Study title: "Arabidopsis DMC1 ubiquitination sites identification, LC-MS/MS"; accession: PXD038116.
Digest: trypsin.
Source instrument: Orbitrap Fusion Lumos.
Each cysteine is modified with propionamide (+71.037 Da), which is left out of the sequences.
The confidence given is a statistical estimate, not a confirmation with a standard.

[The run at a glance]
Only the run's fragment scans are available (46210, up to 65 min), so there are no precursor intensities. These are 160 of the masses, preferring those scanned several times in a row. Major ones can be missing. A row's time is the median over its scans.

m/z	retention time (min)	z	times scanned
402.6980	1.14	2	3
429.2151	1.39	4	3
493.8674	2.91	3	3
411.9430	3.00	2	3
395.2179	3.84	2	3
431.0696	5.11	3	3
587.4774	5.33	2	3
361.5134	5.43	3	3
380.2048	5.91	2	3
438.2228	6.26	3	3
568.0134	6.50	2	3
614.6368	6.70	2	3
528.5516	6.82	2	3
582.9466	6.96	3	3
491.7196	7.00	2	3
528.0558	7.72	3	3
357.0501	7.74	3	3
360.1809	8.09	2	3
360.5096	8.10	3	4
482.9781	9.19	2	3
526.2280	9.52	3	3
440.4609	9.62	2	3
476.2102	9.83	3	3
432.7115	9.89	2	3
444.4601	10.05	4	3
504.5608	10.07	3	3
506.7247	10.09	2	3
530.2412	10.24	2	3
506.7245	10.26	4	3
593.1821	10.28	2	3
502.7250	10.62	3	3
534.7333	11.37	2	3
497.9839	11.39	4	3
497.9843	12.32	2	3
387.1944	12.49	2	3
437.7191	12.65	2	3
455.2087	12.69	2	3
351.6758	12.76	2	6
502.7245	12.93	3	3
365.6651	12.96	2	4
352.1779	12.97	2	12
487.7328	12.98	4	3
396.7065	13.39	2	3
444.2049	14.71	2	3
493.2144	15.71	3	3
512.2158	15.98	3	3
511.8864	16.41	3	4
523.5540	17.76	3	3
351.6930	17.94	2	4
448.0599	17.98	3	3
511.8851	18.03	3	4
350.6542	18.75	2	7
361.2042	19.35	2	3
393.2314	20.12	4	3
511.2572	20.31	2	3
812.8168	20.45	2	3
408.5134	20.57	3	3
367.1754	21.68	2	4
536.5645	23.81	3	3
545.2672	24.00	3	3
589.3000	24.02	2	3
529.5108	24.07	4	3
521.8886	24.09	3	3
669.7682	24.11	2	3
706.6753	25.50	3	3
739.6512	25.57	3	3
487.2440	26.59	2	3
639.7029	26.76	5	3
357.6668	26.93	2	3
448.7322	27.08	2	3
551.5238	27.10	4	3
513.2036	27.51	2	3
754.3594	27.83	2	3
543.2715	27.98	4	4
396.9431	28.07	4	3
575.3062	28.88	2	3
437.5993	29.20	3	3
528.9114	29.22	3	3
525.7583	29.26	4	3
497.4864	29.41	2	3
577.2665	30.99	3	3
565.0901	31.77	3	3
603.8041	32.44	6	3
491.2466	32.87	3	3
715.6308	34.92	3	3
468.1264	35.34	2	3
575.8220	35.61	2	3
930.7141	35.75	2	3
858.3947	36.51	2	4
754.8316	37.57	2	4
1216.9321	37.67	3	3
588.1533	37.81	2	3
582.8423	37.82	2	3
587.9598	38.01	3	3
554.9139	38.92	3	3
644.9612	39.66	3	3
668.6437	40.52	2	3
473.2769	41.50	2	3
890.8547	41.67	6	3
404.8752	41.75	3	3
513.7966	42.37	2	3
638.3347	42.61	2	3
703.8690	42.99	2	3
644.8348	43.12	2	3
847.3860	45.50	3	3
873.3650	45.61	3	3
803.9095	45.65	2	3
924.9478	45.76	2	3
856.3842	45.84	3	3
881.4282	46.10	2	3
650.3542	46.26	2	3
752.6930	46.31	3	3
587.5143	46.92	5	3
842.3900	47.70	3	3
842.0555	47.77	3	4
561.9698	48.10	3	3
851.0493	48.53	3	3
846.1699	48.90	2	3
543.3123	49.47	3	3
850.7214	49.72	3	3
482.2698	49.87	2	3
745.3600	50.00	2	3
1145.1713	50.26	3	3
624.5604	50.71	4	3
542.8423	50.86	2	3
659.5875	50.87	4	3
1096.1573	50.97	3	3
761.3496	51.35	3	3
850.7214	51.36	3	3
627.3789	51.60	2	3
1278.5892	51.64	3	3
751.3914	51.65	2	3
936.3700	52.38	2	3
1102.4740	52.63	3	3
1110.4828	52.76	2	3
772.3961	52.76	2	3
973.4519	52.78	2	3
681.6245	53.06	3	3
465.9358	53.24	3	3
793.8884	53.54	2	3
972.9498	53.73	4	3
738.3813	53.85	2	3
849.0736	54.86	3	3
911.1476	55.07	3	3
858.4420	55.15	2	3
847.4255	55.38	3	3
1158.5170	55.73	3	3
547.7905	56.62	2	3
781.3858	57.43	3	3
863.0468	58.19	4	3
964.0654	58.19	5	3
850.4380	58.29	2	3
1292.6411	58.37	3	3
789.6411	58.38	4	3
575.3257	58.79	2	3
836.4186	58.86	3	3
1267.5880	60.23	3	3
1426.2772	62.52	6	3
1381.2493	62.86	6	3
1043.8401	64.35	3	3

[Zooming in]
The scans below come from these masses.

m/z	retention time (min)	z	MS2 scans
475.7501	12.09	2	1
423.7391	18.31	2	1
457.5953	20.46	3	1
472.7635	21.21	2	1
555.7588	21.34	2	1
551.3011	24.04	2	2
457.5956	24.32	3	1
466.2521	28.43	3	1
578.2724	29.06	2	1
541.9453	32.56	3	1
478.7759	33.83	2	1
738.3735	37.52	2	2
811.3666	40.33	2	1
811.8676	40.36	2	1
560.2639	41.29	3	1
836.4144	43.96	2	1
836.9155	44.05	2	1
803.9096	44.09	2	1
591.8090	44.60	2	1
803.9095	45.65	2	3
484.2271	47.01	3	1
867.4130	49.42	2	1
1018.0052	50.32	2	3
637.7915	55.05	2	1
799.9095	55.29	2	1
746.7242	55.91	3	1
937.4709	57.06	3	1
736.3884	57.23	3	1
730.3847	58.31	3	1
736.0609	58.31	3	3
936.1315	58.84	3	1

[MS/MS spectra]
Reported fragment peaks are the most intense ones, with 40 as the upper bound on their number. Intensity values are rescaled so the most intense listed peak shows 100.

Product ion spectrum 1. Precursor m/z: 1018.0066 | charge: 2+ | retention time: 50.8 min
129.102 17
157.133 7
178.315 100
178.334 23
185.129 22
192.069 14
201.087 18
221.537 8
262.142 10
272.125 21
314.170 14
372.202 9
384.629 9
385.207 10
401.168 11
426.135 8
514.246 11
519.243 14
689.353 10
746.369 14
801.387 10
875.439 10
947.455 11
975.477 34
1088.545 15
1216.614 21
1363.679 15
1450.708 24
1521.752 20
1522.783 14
Labelled peaks: {"157.133": "a2", "185.129": "b2", "201.087": "internal AE", "262.142": "y2", "272.125": "internal AEA", "314.170": "b3", "385.207": "b4", "401.168": "internal AEAE", "514.246": "b5", "519.243": "y5", "689.353": "y7", "746.369": "y8", "801.387": "b8-H2O", "947.455": "b9", "975.477": "y10", "1088.545": "y11", "1216.614": "y12", "1363.679": "y13", "1450.708": "y14", "1521.752": "y15"}
Interpretation: LAEAEASFQITQGGIADAKD
Conf.: confident, 99%

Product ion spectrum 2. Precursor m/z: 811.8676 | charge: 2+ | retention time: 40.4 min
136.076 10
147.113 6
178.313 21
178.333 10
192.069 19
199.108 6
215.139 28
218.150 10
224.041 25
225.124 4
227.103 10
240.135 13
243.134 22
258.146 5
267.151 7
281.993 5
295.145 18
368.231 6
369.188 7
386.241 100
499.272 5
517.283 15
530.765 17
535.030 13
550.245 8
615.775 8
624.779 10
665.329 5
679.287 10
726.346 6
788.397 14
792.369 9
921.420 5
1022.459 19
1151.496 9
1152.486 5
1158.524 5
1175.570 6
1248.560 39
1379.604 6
Labelled peaks: {"215.139": "a2", "225.124": "b2-H2O", "243.134": "b2", "550.245": "y4", "615.775": "y10-H2O^2", "624.779": "y10^2", "679.287": "y5", "792.369": "y6", "921.420": "y7", "1022.459": "y8", "1151.496": "y9", "1248.560": "y10", "1379.604": "y11"}
Interpretation: EIMPETEIENCSR at M+1
Conf.: confident, 99%

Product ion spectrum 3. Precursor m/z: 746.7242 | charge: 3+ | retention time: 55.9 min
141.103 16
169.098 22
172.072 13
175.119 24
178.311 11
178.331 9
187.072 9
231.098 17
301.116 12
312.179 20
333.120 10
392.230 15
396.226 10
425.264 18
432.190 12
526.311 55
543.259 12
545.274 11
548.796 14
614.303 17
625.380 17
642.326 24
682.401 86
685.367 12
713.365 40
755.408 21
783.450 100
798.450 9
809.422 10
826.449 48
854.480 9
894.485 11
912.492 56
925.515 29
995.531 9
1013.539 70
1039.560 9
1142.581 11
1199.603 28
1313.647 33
Labelled peaks: {"141.103": "a2", "169.098": "b2", "172.072": "internal NG", "175.119": "y1", "187.072": "internal GE", "231.098": "internal ET", "301.116": "internal NGE", "312.179": "y2", "333.120": "internal NW(diox)", "392.230": "y7^2", "396.226": "b4", "425.264": "y3", "432.190": "internal NW(diox)V", "526.311": "y4", "543.259": "internal PLNW(diox)", "545.274": "internal LNW(diox)V", "625.380": "y5", "642.326": "internal PLNW(diox)V", "682.401": "y6", "685.367": "a6", "713.365": "b6", "755.408": "internal PLNW(diox)VL", "783.450": "y7", "798.450": "a7", "809.422": "b7-NH3", "826.449": "b7", "894.485": "y8-H2O", "912.492": "y8", "925.515": "b8", "995.531": "y9-H2O", "1013.539": "y9", "1039.560": "b9", "1142.581": "y10", "1199.603": "y11", "1313.647": "y12"}
Interpretation: APLNW(diox)VLVNGETETGVTLHR
Conf.: probable, 90%

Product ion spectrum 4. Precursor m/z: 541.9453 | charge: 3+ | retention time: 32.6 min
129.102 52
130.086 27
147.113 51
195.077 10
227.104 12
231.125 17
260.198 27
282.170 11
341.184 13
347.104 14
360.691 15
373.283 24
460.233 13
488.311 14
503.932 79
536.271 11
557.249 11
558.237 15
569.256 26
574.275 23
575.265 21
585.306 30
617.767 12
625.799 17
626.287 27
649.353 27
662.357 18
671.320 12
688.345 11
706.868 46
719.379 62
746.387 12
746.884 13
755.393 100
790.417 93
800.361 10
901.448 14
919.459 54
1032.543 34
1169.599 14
Labelled peaks: {"129.102": "y1-H2O", "130.086": "y1-NH3", "147.113": "y1", "195.077": "b2-NH3", "260.198": "y2", "341.184": "internal PDK", "347.104": "internal GCD", "373.283": "y3", "460.233": "y8^2", "488.311": "y4", "503.932": "y13^3", "536.271": "p-NH3^3", "574.275": "b5-H2O", "575.265": "b5-NH3", "585.306": "y10^2", "617.767": "b11-NH3^2", "649.353": "y11^2", "662.357": "y5", "688.345": "b6-NH3", "706.868": "y12^2", "719.379": "y6", "746.387": "y13-H2O^2", "746.884": "y13-NH3^2", "755.393": "y13^2", "790.417": "y7", "901.448": "y8-H2O", "919.459": "y8", "1032.543": "y9", "1169.599": "y10"}
Interpretation: NPDKHLEAGCDLLK
Conf.: confident, 99%

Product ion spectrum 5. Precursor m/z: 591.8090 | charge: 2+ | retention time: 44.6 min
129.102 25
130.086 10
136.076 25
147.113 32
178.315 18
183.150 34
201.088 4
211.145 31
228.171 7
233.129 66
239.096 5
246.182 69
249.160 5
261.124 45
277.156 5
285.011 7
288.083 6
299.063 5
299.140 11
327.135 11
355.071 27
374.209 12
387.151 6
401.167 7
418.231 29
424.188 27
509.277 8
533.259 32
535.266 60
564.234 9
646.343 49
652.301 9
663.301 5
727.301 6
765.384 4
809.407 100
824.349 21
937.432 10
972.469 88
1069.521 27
Labelled peaks: {"129.102": "y1-H2O", "130.086": "y1-NH3", "136.076": "immonium Y", "147.113": "y1", "183.150": "a2", "211.145": "b2", "228.171": "y2-H2O", "233.129": "internal PY-CO", "246.182": "y2", "249.160": "internal YI-CO", "261.124": "internal PY", "277.156": "internal YI", "288.083": "internal DGD", "299.140": "internal YY-CO", "327.135": "internal YY", "374.209": "b3", "387.151": "internal DGDV", "401.167": "internal IDGD", "418.231": "y4", "424.188": "internal PYY", "533.259": "y5", "535.266": "y9^2", "646.343": "y6", "652.301": "internal PYYID", "765.384": "b6", "809.407": "y7", "937.432": "b8", "972.469": "y8", "1069.521": "y9"}
Interpretation: LPYYIDGDVK
Conf.: confident, 99%

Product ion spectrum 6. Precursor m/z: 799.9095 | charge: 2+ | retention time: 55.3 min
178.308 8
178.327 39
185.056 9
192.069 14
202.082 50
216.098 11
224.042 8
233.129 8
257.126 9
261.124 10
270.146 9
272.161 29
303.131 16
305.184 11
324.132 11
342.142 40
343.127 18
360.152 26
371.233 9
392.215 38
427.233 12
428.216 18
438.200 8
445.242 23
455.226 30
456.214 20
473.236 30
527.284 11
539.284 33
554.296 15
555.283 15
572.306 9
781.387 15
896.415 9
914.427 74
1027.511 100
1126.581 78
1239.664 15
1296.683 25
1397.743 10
Labelled peaks: {"185.056": "b2-NH3", "202.082": "b2", "216.098": "internal NT", "233.129": "internal PY-CO", "261.124": "internal PY", "272.161": "internal TGL", "303.131": "b3", "305.184": "y3", "342.142": "b4-H2O", "343.127": "b4-NH3", "360.152": "b4", "392.215": "y4", "445.242": "a5", "455.226": "b5-H2O", "456.214": "b5-NH3", "473.236": "b5", "539.284": "y5", "554.296": "b6-H2O", "555.283": "b6-NH3", "572.306": "b6", "781.387": "y7-H2O", "896.415": "y8-H2O", "914.427": "y8", "1027.511": "y9", "1126.581": "y10", "1239.664": "y11", "1296.683": "y12", "1397.743": "y13"}
Interpretation: SNTGLVLDPYFSGTK
Conf.: possible, 50%
Not ruled out: SNTGLVIDPYFSGTK, possible, 50%

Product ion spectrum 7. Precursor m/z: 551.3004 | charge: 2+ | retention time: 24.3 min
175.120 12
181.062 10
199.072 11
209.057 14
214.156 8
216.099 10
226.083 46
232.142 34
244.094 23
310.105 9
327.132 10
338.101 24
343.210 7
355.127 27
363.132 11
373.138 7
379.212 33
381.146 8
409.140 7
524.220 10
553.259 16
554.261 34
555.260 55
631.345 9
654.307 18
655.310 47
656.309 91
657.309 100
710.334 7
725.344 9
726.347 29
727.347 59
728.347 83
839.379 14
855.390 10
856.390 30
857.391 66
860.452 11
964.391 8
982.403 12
Labelled peaks: {"214.156": "a2", "631.345": "y7", "860.452": "y9"}
Interpretation: QITQGGIADAK
Conf.: possible, 55%

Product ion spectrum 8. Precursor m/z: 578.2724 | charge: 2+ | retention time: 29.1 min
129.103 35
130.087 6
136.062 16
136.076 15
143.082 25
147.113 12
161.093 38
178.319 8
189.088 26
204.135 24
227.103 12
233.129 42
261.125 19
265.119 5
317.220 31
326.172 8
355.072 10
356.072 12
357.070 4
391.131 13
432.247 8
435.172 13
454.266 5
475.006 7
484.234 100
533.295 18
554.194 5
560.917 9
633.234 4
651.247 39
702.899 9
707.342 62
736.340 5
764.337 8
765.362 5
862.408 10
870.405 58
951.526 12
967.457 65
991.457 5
Labelled peaks: {"129.103": "y1-H2O", "130.087": "y1-NH3", "136.076": "immonium Y", "147.113": "y1", "161.093": "a2", "189.088": "b2", "204.135": "y2", "233.129": "internal PY-CO", "261.125": "internal PY", "317.220": "y3", "391.131": "internal CTD", "432.247": "y4", "435.172": "internal PYC", "484.234": "y8^2", "533.295": "y5", "554.194": "internal YCTD", "651.247": "internal PYCTD", "707.342": "y6", "764.337": "internal PYCTDI", "870.405": "y7", "967.457": "y8"}
Interpretation: STPYCTDIGK
Conf.: confident, 99%

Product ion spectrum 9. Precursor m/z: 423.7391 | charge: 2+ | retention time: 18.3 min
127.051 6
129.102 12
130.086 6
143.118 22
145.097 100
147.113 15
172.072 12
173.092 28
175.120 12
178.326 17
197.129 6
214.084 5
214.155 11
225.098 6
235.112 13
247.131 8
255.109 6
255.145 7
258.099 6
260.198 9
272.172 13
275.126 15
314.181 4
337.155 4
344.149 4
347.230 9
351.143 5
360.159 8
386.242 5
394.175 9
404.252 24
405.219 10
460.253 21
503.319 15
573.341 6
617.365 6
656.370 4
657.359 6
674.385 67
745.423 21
Labelled peaks: {"129.102": "y1-H2O", "130.086": "y1-NH3", "145.097": "a2", "147.113": "y1", "172.072": "internal GN", "173.092": "b2", "260.198": "y2", "347.230": "y3", "386.242": "y4-H2O", "404.252": "y4", "503.319": "y5", "617.365": "y6", "656.370": "y7-H2O", "657.359": "y7-NH3", "674.385": "y7", "745.423": "y8"}
Interpretation: TAGNVGSLK
Conf.: confident, 99%

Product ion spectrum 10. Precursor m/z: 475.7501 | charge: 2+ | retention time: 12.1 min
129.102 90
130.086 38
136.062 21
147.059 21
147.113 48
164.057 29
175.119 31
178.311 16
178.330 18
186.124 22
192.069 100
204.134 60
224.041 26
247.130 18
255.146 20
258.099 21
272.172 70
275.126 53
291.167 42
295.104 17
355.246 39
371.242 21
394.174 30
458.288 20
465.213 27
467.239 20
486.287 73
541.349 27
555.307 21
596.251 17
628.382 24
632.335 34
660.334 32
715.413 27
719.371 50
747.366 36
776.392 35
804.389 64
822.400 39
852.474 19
Labelled peaks: {"129.102": "y1-H2O", "130.086": "y1-NH3", "147.113": "y1", "186.124": "y2-H2O", "204.134": "y2", "291.167": "y3", "355.246": "b3", "458.288": "a4", "465.213": "y4", "467.239": "p-NH3^2", "486.287": "b4", "596.251": "y5", "632.335": "a5", "660.334": "b5", "719.371": "a6", "747.366": "b6", "776.392": "a7", "804.389": "b7"}
Interpretation: RVVMCSGK
Conf.: confident, 99%

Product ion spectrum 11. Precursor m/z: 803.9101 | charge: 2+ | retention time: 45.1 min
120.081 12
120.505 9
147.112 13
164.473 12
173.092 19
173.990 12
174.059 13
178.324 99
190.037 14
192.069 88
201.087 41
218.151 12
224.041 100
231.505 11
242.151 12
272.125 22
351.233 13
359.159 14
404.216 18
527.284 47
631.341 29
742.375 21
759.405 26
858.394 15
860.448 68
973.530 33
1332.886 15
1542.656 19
Labelled peaks: {"120.081": "immonium F", "147.112": "y1", "173.092": "a2", "201.087": "b2", "218.151": "y2", "242.151": "internal QI", "272.125": "b3", "359.159": "b4", "404.216": "y4", "631.341": "y7", "742.375": "y8-NH3", "759.405": "y8", "860.448": "y9", "973.530": "y10"}
Interpretation: AEASFQITQGGIADAK
Conf.: confident, 99%

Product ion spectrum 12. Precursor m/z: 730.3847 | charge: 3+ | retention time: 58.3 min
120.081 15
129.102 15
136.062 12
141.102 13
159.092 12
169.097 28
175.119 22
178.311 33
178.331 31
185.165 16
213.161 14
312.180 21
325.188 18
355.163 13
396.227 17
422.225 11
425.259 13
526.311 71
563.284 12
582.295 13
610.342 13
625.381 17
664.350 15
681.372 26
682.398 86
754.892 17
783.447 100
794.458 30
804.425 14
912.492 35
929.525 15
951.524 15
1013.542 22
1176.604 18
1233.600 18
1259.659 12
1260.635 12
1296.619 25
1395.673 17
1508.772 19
Relative to scan 3, this peptide measures about 49.02 Da lighter. The peaks in common include scan 3's y2, y3, y4, y5, y6, y7, y8 and y9.
Labelled peaks: {"141.102": "a2", "159.092": "immonium W", "169.097": "b2", "175.119": "y1", "185.165": "internal VL-CO", "213.161": "internal VL", "312.180": "y2", "325.188": "internal PLN", "396.227": "b4", "425.259": "y3", "526.311": "y4", "563.284": "y10-NH3^2", "625.381": "y5", "664.350": "b6-NH3", "681.372": "b6", "682.398": "y6", "754.892": "y14^2", "783.447": "y7", "794.458": "b7", "804.425": "y15^2", "912.492": "y8", "1013.542": "y9", "1176.604": "b11", "1260.635": "b12-NH3", "1296.619": "y12", "1395.673": "y13", "1508.772": "y14"}
Interpretation: APLNWVLVN(-nh3)GETETGVTLHR
Conf.: likely, 70%

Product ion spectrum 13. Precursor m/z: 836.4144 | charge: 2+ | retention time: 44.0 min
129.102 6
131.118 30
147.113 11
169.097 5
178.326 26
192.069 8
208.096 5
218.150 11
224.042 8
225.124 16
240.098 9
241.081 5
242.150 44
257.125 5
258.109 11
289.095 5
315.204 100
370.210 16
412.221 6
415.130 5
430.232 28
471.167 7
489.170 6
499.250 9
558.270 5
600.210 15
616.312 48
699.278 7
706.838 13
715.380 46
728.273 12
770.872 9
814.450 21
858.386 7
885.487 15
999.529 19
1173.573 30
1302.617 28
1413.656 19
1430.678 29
Labelled peaks: {"129.102": "y1-H2O", "147.113": "y1", "169.097": "internal PA", "218.150": "y2", "225.124": "b2-NH3", "240.098": "internal QE-H2O", "242.150": "b2", "257.125": "internal QQ", "258.109": "internal QE", "289.095": "internal CN", "315.204": "y3", "370.210": "b3", "412.221": "y4-H2O", "430.232": "y4", "499.250": "b4", "616.312": "y5", "706.838": "y12-H2O^2", "715.380": "y6", "770.872": "y13-H2O^2", "814.450": "y7", "858.386": "b7", "885.487": "y8", "999.529": "y9", "1173.573": "y10", "1302.617": "y11", "1413.656": "y12-NH3", "1430.678": "y12"}
Interpretation: LQQECNAVVWDPAK
Conf.: confident, 99%

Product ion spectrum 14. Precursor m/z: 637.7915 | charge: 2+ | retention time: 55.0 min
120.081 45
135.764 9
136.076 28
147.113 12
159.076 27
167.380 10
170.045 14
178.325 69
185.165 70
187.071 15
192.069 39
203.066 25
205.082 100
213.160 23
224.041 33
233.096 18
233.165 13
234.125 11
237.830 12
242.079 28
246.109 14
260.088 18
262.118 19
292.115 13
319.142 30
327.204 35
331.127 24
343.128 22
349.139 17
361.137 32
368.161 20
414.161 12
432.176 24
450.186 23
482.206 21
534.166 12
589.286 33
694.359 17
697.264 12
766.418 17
Labelled peaks: {"120.081": "immonium F", "136.076": "immonium Y", "159.076": "internal TG", "185.165": "a2", "187.071": "y2-H2O", "203.066": "internal SD", "205.082": "y2", "213.160": "b2", "233.096": "internal MT", "234.125": "internal NF-CO", "242.079": "internal GSD-H2O", "246.109": "internal TGS", "260.088": "internal GSD", "262.118": "internal NF", "292.115": "y3", "319.142": "internal NFG", "327.204": "b3", "331.127": "y4-H2O", "349.139": "y4", "361.137": "internal TGSD", "368.161": "internal FGY", "432.176": "y5-H2O", "450.186": "y5", "482.206": "internal NFGY", "694.359": "b6"}
Interpretation: IVNFGYMTGSDA
Conf.: confident, 99%

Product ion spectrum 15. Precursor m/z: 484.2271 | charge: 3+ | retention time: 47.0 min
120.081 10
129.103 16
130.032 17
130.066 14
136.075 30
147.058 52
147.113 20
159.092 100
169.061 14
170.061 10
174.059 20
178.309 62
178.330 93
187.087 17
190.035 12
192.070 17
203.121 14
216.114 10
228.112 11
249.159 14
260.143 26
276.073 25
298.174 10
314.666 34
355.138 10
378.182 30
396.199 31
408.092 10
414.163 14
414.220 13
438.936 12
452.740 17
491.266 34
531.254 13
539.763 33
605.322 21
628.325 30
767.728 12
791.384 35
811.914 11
Labelled peaks: {"129.103": "y1-H2O", "136.075": "immonium Y", "147.113": "y1", "159.092": "immonium W", "169.061": "b2-H2O", "314.666": "y5^2", "355.138": "b3-H2O", "378.182": "y3", "396.199": "y6^2", "452.740": "y7^2", "491.266": "y4", "531.254": "y8-NH3^2", "539.763": "y8^2", "628.325": "y5", "791.384": "y6"}
Interpretation: EGWCLYHLGCK
Conf.: confident, 99%

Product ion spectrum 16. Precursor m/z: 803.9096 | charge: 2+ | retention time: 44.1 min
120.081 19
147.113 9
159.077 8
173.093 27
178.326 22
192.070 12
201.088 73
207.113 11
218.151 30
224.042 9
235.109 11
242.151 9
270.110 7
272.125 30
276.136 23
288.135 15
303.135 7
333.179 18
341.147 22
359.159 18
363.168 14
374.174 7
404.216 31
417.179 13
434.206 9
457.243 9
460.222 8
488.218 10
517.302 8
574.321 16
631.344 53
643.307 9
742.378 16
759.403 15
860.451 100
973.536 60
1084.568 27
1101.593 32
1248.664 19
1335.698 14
Same precursor as scan 11. The peaks in common include that scan's b4, y1, y2, y4, y7, y8, y9 and y10.
Labelled peaks: {"120.081": "immonium F", "147.113": "y1", "159.077": "internal AS", "173.093": "a2", "201.088": "b2", "207.113": "internal SF-CO", "218.151": "y2", "235.109": "internal SF", "242.151": "internal QI", "272.125": "b3", "276.136": "internal FQ", "333.179": "y3", "341.147": "b4-H2O", "359.159": "b4", "363.168": "internal SFQ", "404.216": "y4", "434.206": "internal ASFQ", "488.218": "b5-H2O", "517.302": "y5", "574.321": "y6", "631.344": "y7", "742.378": "y8-NH3", "759.403": "y8", "860.451": "y9", "973.536": "y10", "1084.568": "y11-NH3", "1101.593": "y11", "1248.664": "y12", "1335.698": "y13"}
Interpretation: AEASFQITQGGIADAK
Conf.: confident, 99%

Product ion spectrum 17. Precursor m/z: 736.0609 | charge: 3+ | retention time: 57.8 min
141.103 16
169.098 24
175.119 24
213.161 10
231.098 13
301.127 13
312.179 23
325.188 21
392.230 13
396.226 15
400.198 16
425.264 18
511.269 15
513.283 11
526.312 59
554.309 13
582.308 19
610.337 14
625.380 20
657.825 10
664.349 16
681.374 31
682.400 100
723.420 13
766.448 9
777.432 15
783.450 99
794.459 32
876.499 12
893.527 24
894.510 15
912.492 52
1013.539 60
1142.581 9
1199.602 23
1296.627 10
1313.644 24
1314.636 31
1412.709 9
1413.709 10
Compared with scan 3, the neutral mass is about 31.99 Da lighter. The peaks in common include scan 3's y6, y7, y7^2, y8, y9, y10, y11 and y12. Shifted by that mass: scan 3's b6 to 681.374, b7 to 794.459, b8 to 893.527.
Labelled peaks: {"141.103": "a2", "169.098": "b2", "175.119": "y1", "213.161": "internal VL", "231.098": "internal ET", "312.179": "y2", "325.188": "internal PLN", "392.230": "y7^2", "396.226": "b4", "400.198": "internal NWV", "425.264": "y3", "511.269": "internal PLNW", "513.283": "internal LNWV", "526.312": "y4", "554.309": "a5", "582.308": "b5", "610.337": "internal PLNWV", "625.380": "y5", "664.349": "b6-NH3", "681.374": "b6", "682.400": "y6", "723.420": "internal PLNWVL", "777.432": "b7-NH3", "783.450": "y7", "794.459": "b7", "876.499": "b8-NH3", "893.527": "b8", "912.492": "y8", "1013.539": "y9", "1142.581": "y10", "1199.602": "y11", "1296.627": "y12-NH3", "1313.644": "y12", "1314.636": "y12 13C", "1412.709": "y13", "1413.709": "y13 13C"}
Interpretation: APLNWVLVNGETETGVTLHR
Conf.: confident, 99%

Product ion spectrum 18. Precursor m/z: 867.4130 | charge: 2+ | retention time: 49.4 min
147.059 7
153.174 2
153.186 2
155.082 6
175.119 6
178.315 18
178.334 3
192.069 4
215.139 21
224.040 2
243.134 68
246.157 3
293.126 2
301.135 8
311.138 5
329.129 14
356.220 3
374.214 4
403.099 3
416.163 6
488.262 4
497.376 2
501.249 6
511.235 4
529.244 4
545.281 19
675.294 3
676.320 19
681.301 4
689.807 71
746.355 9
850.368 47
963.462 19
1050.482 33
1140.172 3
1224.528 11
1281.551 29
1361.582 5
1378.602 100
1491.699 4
Labelled peaks: {"155.082": "internal PG", "175.119": "y1", "215.139": "a2", "243.134": "b2", "246.157": "y2", "329.129": "internal PGC", "356.220": "b3", "374.214": "y3", "416.163": "internal PGCS", "488.262": "y4", "529.244": "internal PGCSL", "545.281": "y5", "676.320": "y6", "681.301": "y12-NH3^2", "689.807": "y12^2", "746.355": "y13^2", "850.368": "y7", "963.462": "y8", "1050.482": "y9", "1224.528": "y10", "1281.551": "y11", "1361.582": "y12-NH3", "1378.602": "y12", "1491.699": "y13"}
Interpretation: IEIPGCSLCMGNQAR
Conf.: confident, 99%

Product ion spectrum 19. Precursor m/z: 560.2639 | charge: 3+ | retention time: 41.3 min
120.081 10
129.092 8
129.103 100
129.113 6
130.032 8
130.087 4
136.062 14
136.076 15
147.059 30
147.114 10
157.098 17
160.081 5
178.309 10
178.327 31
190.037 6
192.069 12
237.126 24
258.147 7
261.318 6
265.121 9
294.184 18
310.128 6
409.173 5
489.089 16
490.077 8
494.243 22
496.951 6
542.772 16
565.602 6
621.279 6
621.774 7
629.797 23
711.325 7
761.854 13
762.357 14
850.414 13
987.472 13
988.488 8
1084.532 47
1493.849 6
Labelled peaks: {"120.081": "immonium F", "129.103": "a2", "130.087": "y1-NH3", "136.076": "immonium Y", "147.114": "y1", "157.098": "b2", "237.126": "internal TY-CO", "258.147": "b3", "265.121": "internal TY", "294.184": "y2", "494.243": "y8^2", "542.772": "y9^2", "621.279": "y10-NH3^2", "629.797": "y10^2", "711.325": "y11^2", "761.854": "y12^2", "762.357": "y12^2 13C", "850.414": "y7", "987.472": "y8", "1084.532": "y9"}
Interpretation: GVTYCPHCDGPLFK
Conf.: confident, 99%

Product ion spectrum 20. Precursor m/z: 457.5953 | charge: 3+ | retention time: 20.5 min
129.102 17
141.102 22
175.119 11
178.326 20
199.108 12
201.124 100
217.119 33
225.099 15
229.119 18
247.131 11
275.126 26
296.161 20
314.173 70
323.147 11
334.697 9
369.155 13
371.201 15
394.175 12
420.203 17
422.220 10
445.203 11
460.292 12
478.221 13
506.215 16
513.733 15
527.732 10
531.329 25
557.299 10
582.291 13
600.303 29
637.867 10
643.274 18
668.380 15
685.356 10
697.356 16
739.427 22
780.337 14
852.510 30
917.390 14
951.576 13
Labelled peaks: {"141.102": "a2", "175.119": "y1", "323.147": "internal AGGH", "334.697": "y6^2", "420.203": "b5", "460.292": "y4", "531.329": "y5", "668.380": "y6", "739.427": "y7", "852.510": "y8", "951.576": "y9"}
Interpretation: PAGGHVLAHAATIR
Conf.: confident, 99%

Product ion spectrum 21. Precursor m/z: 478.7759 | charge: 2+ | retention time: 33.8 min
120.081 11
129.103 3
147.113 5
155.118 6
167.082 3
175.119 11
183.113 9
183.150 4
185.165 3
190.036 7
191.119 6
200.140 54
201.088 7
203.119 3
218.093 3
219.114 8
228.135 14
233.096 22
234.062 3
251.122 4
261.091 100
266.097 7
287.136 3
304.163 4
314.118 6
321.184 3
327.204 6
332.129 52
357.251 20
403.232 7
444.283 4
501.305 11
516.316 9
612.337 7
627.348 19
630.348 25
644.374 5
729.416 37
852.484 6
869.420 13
Labelled peaks: {"129.103": "y1-H2O", "147.113": "y1", "200.140": "a2", "228.135": "b2", "327.204": "b3", "357.251": "y3", "444.283": "y4", "501.305": "y5", "612.337": "y6-H2O", "630.348": "y6", "729.416": "y7"}
Interpretation: NLVEGSPIK
Conf.: confident, 99%

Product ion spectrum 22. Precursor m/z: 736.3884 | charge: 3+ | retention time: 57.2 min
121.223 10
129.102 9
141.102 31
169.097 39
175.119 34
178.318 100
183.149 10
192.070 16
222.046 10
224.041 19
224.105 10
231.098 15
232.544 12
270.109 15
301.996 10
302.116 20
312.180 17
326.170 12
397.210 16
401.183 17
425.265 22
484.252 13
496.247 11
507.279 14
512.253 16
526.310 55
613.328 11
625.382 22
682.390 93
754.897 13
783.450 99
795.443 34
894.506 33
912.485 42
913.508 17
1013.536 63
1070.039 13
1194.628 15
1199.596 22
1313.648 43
Compared with scan 17, the neutral mass is about 0.98 Da heavier. The peaks in common include that scan's y4, y5, y6, y7, y8, y9, y11 and y12. Moved by the same mass: scan 17's b4 to 397.210, b7 to 795.443, b8 to 894.506.
Labelled peaks: {"141.102": "a2", "169.097": "b2", "175.119": "y1", "231.098": "internal ET", "302.116": "internal N(deam)W", "312.180": "y2", "326.170": "internal PLN(deam)", "397.210": "b4", "401.183": "internal N(deam)WV", "425.265": "y3", "507.279": "y9^2", "512.253": "internal PLN(deam)W", "526.310": "y4", "625.382": "y5", "682.390": "y6", "754.897": "y14-NH3^2", "783.450": "y7", "795.443": "b7", "894.506": "b8", "912.485": "y8", "1013.536": "y9", "1194.628": "b11", "1199.596": "y11", "1313.648": "y12"}
Interpretation: APLN(deam)WVLVNGETETGVTLHR
Conf.: confident, 98%

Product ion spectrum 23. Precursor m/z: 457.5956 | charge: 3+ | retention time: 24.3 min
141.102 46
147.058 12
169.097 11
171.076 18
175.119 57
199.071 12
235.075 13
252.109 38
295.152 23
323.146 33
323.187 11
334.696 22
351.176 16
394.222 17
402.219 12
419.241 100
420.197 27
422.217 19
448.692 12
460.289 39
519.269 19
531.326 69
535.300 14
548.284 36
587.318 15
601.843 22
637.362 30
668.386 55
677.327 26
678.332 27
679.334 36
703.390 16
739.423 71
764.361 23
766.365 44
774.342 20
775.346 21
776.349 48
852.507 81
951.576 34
The same precursor as scan 20, but 4 min later. The peaks in common include scan 20's y1, y4, y5, y6, y6^2, y7, y8 and y9.
Labelled peaks: {"141.102": "a2", "169.097": "b2", "175.119": "y1", "252.109": "internal GGH", "323.146": "internal AGGH", "334.696": "y6^2", "351.176": "internal GGHV", "420.197": "b5", "460.289": "y4", "519.269": "b6", "531.326": "y5", "601.843": "y12^2", "637.362": "y13^2", "668.386": "y6", "703.390": "b8", "739.423": "y7", "852.507": "y8", "951.576": "y9"}
Interpretation: PAGGHVLAHAATIR
Conf.: confident, 99%

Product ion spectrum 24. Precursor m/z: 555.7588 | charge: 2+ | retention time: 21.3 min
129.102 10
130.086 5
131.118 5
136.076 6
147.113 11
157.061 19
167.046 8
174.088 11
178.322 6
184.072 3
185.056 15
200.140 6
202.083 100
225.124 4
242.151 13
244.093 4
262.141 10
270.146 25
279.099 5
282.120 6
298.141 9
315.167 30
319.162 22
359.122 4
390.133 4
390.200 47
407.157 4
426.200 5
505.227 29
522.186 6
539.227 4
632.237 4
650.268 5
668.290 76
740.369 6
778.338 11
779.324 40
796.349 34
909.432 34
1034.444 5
Labelled peaks: {"129.102": "y1-H2O", "130.086": "y1-NH3", "136.076": "immonium Y", "147.113": "y1", "174.088": "a2", "184.072": "b2-H2O", "185.056": "b2-NH3", "202.083": "b2", "242.151": "internal LQ", "244.093": "internal DAG", "262.141": "y2", "279.099": "internal YD", "298.141": "b3-NH3", "315.167": "b3", "319.162": "y3", "359.122": "internal DAGD", "390.200": "y4", "407.157": "internal QYD", "426.200": "b4-NH3", "505.227": "y5", "668.290": "y6", "778.338": "y7-H2O", "779.324": "y7-NH3", "796.349": "y7", "909.432": "y8"}
Interpretation: SNLQYDAGDK
Conf.: confident, 99%

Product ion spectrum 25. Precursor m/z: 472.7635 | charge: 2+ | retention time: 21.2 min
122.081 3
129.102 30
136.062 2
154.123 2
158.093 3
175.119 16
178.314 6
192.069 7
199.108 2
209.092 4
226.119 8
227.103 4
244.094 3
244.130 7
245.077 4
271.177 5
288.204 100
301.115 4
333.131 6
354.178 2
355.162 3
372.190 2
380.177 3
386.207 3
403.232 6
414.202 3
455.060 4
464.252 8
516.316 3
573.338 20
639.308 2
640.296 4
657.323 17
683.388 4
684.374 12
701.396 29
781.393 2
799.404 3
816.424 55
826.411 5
Labelled peaks: {"158.093": "y1-NH3", "175.119": "y1", "226.119": "b2-H2O", "227.103": "b2-NH3", "244.094": "internal DQ", "244.130": "b2", "271.177": "y2-NH3", "288.204": "y2", "301.115": "internal DQG", "354.178": "b3-H2O", "355.162": "b3-NH3", "372.190": "b3", "386.207": "y3-NH3", "403.232": "y3", "414.202": "internal DQGI", "464.252": "p-NH3^2", "516.316": "y4", "573.338": "y5", "639.308": "b6-H2O", "640.296": "b6-NH3", "657.323": "b6", "683.388": "y6-H2O", "684.374": "y6-NH3", "701.396": "y6", "799.404": "y7-NH3", "816.424": "y7"}
Interpretation: KDQGIDLR
Conf.: confident, 99%

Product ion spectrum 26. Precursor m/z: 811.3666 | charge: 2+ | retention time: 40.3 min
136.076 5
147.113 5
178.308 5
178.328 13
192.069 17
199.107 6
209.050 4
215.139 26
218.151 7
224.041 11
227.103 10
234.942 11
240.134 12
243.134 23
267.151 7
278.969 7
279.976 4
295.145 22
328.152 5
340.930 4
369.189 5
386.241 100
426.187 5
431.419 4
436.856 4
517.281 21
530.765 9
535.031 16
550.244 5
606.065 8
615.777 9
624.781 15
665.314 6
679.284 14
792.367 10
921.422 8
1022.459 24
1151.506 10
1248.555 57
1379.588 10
Labelled peaks: {"215.139": "a2", "243.134": "b2", "328.152": "internal PET", "550.244": "y4", "615.777": "y10-H2O^2", "624.781": "y10^2", "679.284": "y5", "792.367": "y6", "921.422": "y7", "1022.459": "y8", "1151.506": "y9", "1248.555": "y10", "1379.588": "y11"}
Interpretation: EIMPETEIENCSR
Conf.: confident, 99%

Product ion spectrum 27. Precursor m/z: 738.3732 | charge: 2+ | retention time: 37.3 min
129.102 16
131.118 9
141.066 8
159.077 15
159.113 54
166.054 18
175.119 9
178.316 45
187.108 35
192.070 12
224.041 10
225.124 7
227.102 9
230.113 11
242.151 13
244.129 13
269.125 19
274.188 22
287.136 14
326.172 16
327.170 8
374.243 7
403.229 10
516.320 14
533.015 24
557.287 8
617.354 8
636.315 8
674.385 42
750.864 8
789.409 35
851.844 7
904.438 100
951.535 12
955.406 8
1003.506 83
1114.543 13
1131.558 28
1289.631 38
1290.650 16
Labelled peaks: {"141.066": "internal GT-H2O", "159.077": "internal GT", "159.113": "a2", "175.119": "y1", "187.108": "b2", "230.113": "internal TQ", "244.129": "b3", "269.125": "internal GTQ-H2O", "274.188": "y2", "287.136": "internal GTQ", "327.170": "b4-H2O", "403.229": "y3", "516.320": "y4", "557.287": "y10-H2O^2", "617.354": "y5", "636.315": "y12-H2O^2", "674.385": "y6", "789.409": "y7", "904.438": "y8", "1003.506": "y9", "1114.543": "y10-NH3", "1131.558": "y10", "1289.631": "y12"}
Interpretation: SVGTQVDDGTLEVR
Conf.: confident, 99%

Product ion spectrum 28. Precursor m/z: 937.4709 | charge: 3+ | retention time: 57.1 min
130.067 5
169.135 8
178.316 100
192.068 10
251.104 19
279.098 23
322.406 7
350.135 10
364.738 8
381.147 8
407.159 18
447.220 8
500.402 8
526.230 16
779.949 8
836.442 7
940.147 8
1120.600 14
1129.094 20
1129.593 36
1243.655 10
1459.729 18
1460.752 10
Labelled peaks: {"251.104": "a2", "279.098": "b2", "350.135": "b3", "407.159": "b4", "836.442": "y15^2", "1129.094": "y21^2", "1129.593": "y21^2 13C", "1243.655": "y11", "1459.729": "y13"}
Interpretation: DYAGFPVGGQFLVSENPDVVNHHLAK
Conf.: probable, 90%

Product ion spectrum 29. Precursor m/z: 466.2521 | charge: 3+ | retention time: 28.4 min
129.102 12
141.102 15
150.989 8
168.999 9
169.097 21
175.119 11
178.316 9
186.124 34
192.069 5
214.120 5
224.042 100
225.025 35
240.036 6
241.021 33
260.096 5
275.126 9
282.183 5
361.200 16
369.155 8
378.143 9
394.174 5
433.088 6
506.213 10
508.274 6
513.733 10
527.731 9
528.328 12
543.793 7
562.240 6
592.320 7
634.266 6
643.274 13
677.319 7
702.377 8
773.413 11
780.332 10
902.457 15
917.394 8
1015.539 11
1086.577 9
Labelled peaks: {"175.119": "y1", "186.124": "a2", "214.120": "b2", "282.183": "internal PAL", "508.274": "y8^2", "528.328": "y4", "543.793": "y9^2", "592.320": "y10^2", "702.377": "y5", "773.413": "y6", "902.457": "y7", "1015.539": "y8", "1086.577": "y9"}
Interpretation: NVPALEACPQKR
Conf.: confident, 99%

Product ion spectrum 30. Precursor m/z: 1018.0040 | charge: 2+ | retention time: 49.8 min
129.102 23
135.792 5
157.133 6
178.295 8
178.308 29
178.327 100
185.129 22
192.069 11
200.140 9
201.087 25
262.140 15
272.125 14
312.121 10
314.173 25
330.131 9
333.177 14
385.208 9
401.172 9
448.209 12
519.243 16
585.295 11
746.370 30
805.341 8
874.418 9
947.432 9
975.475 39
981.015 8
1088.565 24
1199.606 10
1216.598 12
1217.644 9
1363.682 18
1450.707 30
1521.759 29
Same precursor as scan 1. The peaks in common include that scan's y5, y8, y10, y11, y12, y13, y14 and y15.
Labelled peaks: {"157.133": "a2", "185.129": "b2", "200.140": "internal AK", "201.087": "internal AE", "262.140": "y2", "272.125": "internal AEA", "312.121": "internal EAE-H2O", "314.173": "b3", "330.131": "internal EAE", "333.177": "y3", "385.208": "b4", "448.209": "y4", "519.243": "y5", "585.295": "b6", "746.370": "y8", "874.418": "y9", "947.432": "b9", "975.475": "y10", "1088.565": "y11", "1199.606": "y12-NH3", "1216.598": "y12", "1363.682": "y13", "1450.707": "y14", "1521.759": "y15"}
Interpretation: LAEAEASFQITQGGIADAKD
Conf.: confident, 99%

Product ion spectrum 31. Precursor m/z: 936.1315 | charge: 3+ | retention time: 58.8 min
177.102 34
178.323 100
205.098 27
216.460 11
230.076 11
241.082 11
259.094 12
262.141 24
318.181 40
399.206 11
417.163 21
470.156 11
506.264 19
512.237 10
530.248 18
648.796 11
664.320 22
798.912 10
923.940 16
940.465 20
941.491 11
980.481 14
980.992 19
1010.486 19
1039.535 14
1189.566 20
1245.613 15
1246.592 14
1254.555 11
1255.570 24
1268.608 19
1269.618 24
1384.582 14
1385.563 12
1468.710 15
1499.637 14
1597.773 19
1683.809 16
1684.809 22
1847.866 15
Labelled peaks: {"177.102": "a2", "205.098": "b2", "262.141": "y2", "318.181": "b3", "417.163": "internal DDSV", "664.320": "y5", "923.940": "y16^2", "940.465": "y7", "980.481": "y17^2", "1039.535": "y8", "1268.608": "y10", "1269.618": "y10 13C", "1468.710": "y12", "1683.809": "y15", "1684.809": "y15 13C"}
Interpretation: GFIIDDSVLYSGASLNDVYLHQHDK
Conf.: confident, 99%

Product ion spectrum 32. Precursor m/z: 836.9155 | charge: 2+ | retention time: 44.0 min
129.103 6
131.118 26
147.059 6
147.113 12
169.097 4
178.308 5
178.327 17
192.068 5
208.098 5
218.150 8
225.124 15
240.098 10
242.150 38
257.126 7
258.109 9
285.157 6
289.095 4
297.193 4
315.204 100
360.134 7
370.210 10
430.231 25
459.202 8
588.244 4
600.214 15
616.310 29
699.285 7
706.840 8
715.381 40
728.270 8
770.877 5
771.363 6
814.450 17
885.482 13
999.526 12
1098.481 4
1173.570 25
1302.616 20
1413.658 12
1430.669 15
Labelled peaks: {"129.103": "y1-H2O", "147.113": "y1", "169.097": "internal PA", "218.150": "y2", "225.124": "b2-NH3", "240.098": "internal QE-H2O", "242.150": "b2", "257.126": "internal QQ", "258.109": "internal QE", "285.157": "internal NAV", "289.095": "internal CN", "297.193": "y3-H2O", "315.204": "y3", "360.134": "internal CNA", "370.210": "b3", "430.231": "y4", "459.202": "internal CNAV", "616.310": "y5", "706.840": "y12-H2O^2", "715.381": "y6", "771.363": "y13-NH3^2", "814.450": "y7", "885.482": "y8", "999.526": "y9", "1173.570": "y10", "1302.616": "y11", "1413.658": "y12-NH3", "1430.669": "y12"}
Interpretation: LQQECNAVVWDPAK at M+1
Conf.: confident, 99%

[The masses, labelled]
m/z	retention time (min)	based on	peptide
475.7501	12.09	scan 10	RVVMCSGK
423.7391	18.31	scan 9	TAGNVGSLK
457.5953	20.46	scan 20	PAGGHVLAHAATIR
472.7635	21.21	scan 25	KDQGIDLR
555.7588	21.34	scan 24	SNLQYDAGDK
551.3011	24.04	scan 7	QITQGGIADAK (uncertain)
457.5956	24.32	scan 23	PAGGHVLAHAATIR
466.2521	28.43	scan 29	NVPALEACPQKR
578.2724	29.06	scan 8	STPYCTDIGK
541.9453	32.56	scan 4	NPDKHLEAGCDLLK
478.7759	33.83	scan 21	NLVEGSPIK
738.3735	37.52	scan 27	SVGTQVDDGTLEVR
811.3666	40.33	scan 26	EIMPETEIENCSR
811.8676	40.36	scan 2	EIMPETEIENCSR at M+1
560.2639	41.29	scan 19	GVTYCPHCDGPLFK
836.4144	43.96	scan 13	LQQECNAVVWDPAK
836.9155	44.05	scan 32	LQQECNAVVWDPAK at M+1
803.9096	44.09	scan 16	AEASFQITQGGIADAK
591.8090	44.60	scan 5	LPYYIDGDVK
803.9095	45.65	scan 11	AEASFQITQGGIADAK
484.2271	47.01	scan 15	EGWCLYHLGCK
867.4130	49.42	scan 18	IEIPGCSLCMGNQAR
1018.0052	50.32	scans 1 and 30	LAEAEASFQITQGGIADAKD
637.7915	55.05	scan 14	IVNFGYMTGSDA
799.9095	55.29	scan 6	SNTGLVLDPYFSGTK (I or L uncertain)
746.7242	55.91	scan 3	APLNW(diox)VLVNGETETGVTLHR
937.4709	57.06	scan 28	DYAGFPVGGQFLVSENPDVVNHHLAK
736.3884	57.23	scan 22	APLN(deam)WVLVNGETETGVTLHR
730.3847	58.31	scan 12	APLNWVLVN(-nh3)GETETGVTLHR (uncertain)
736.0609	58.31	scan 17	APLNWVLVNGETETGVTLHR
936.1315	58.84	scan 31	GFIIDDSVLYSGASLNDVYLHQHDK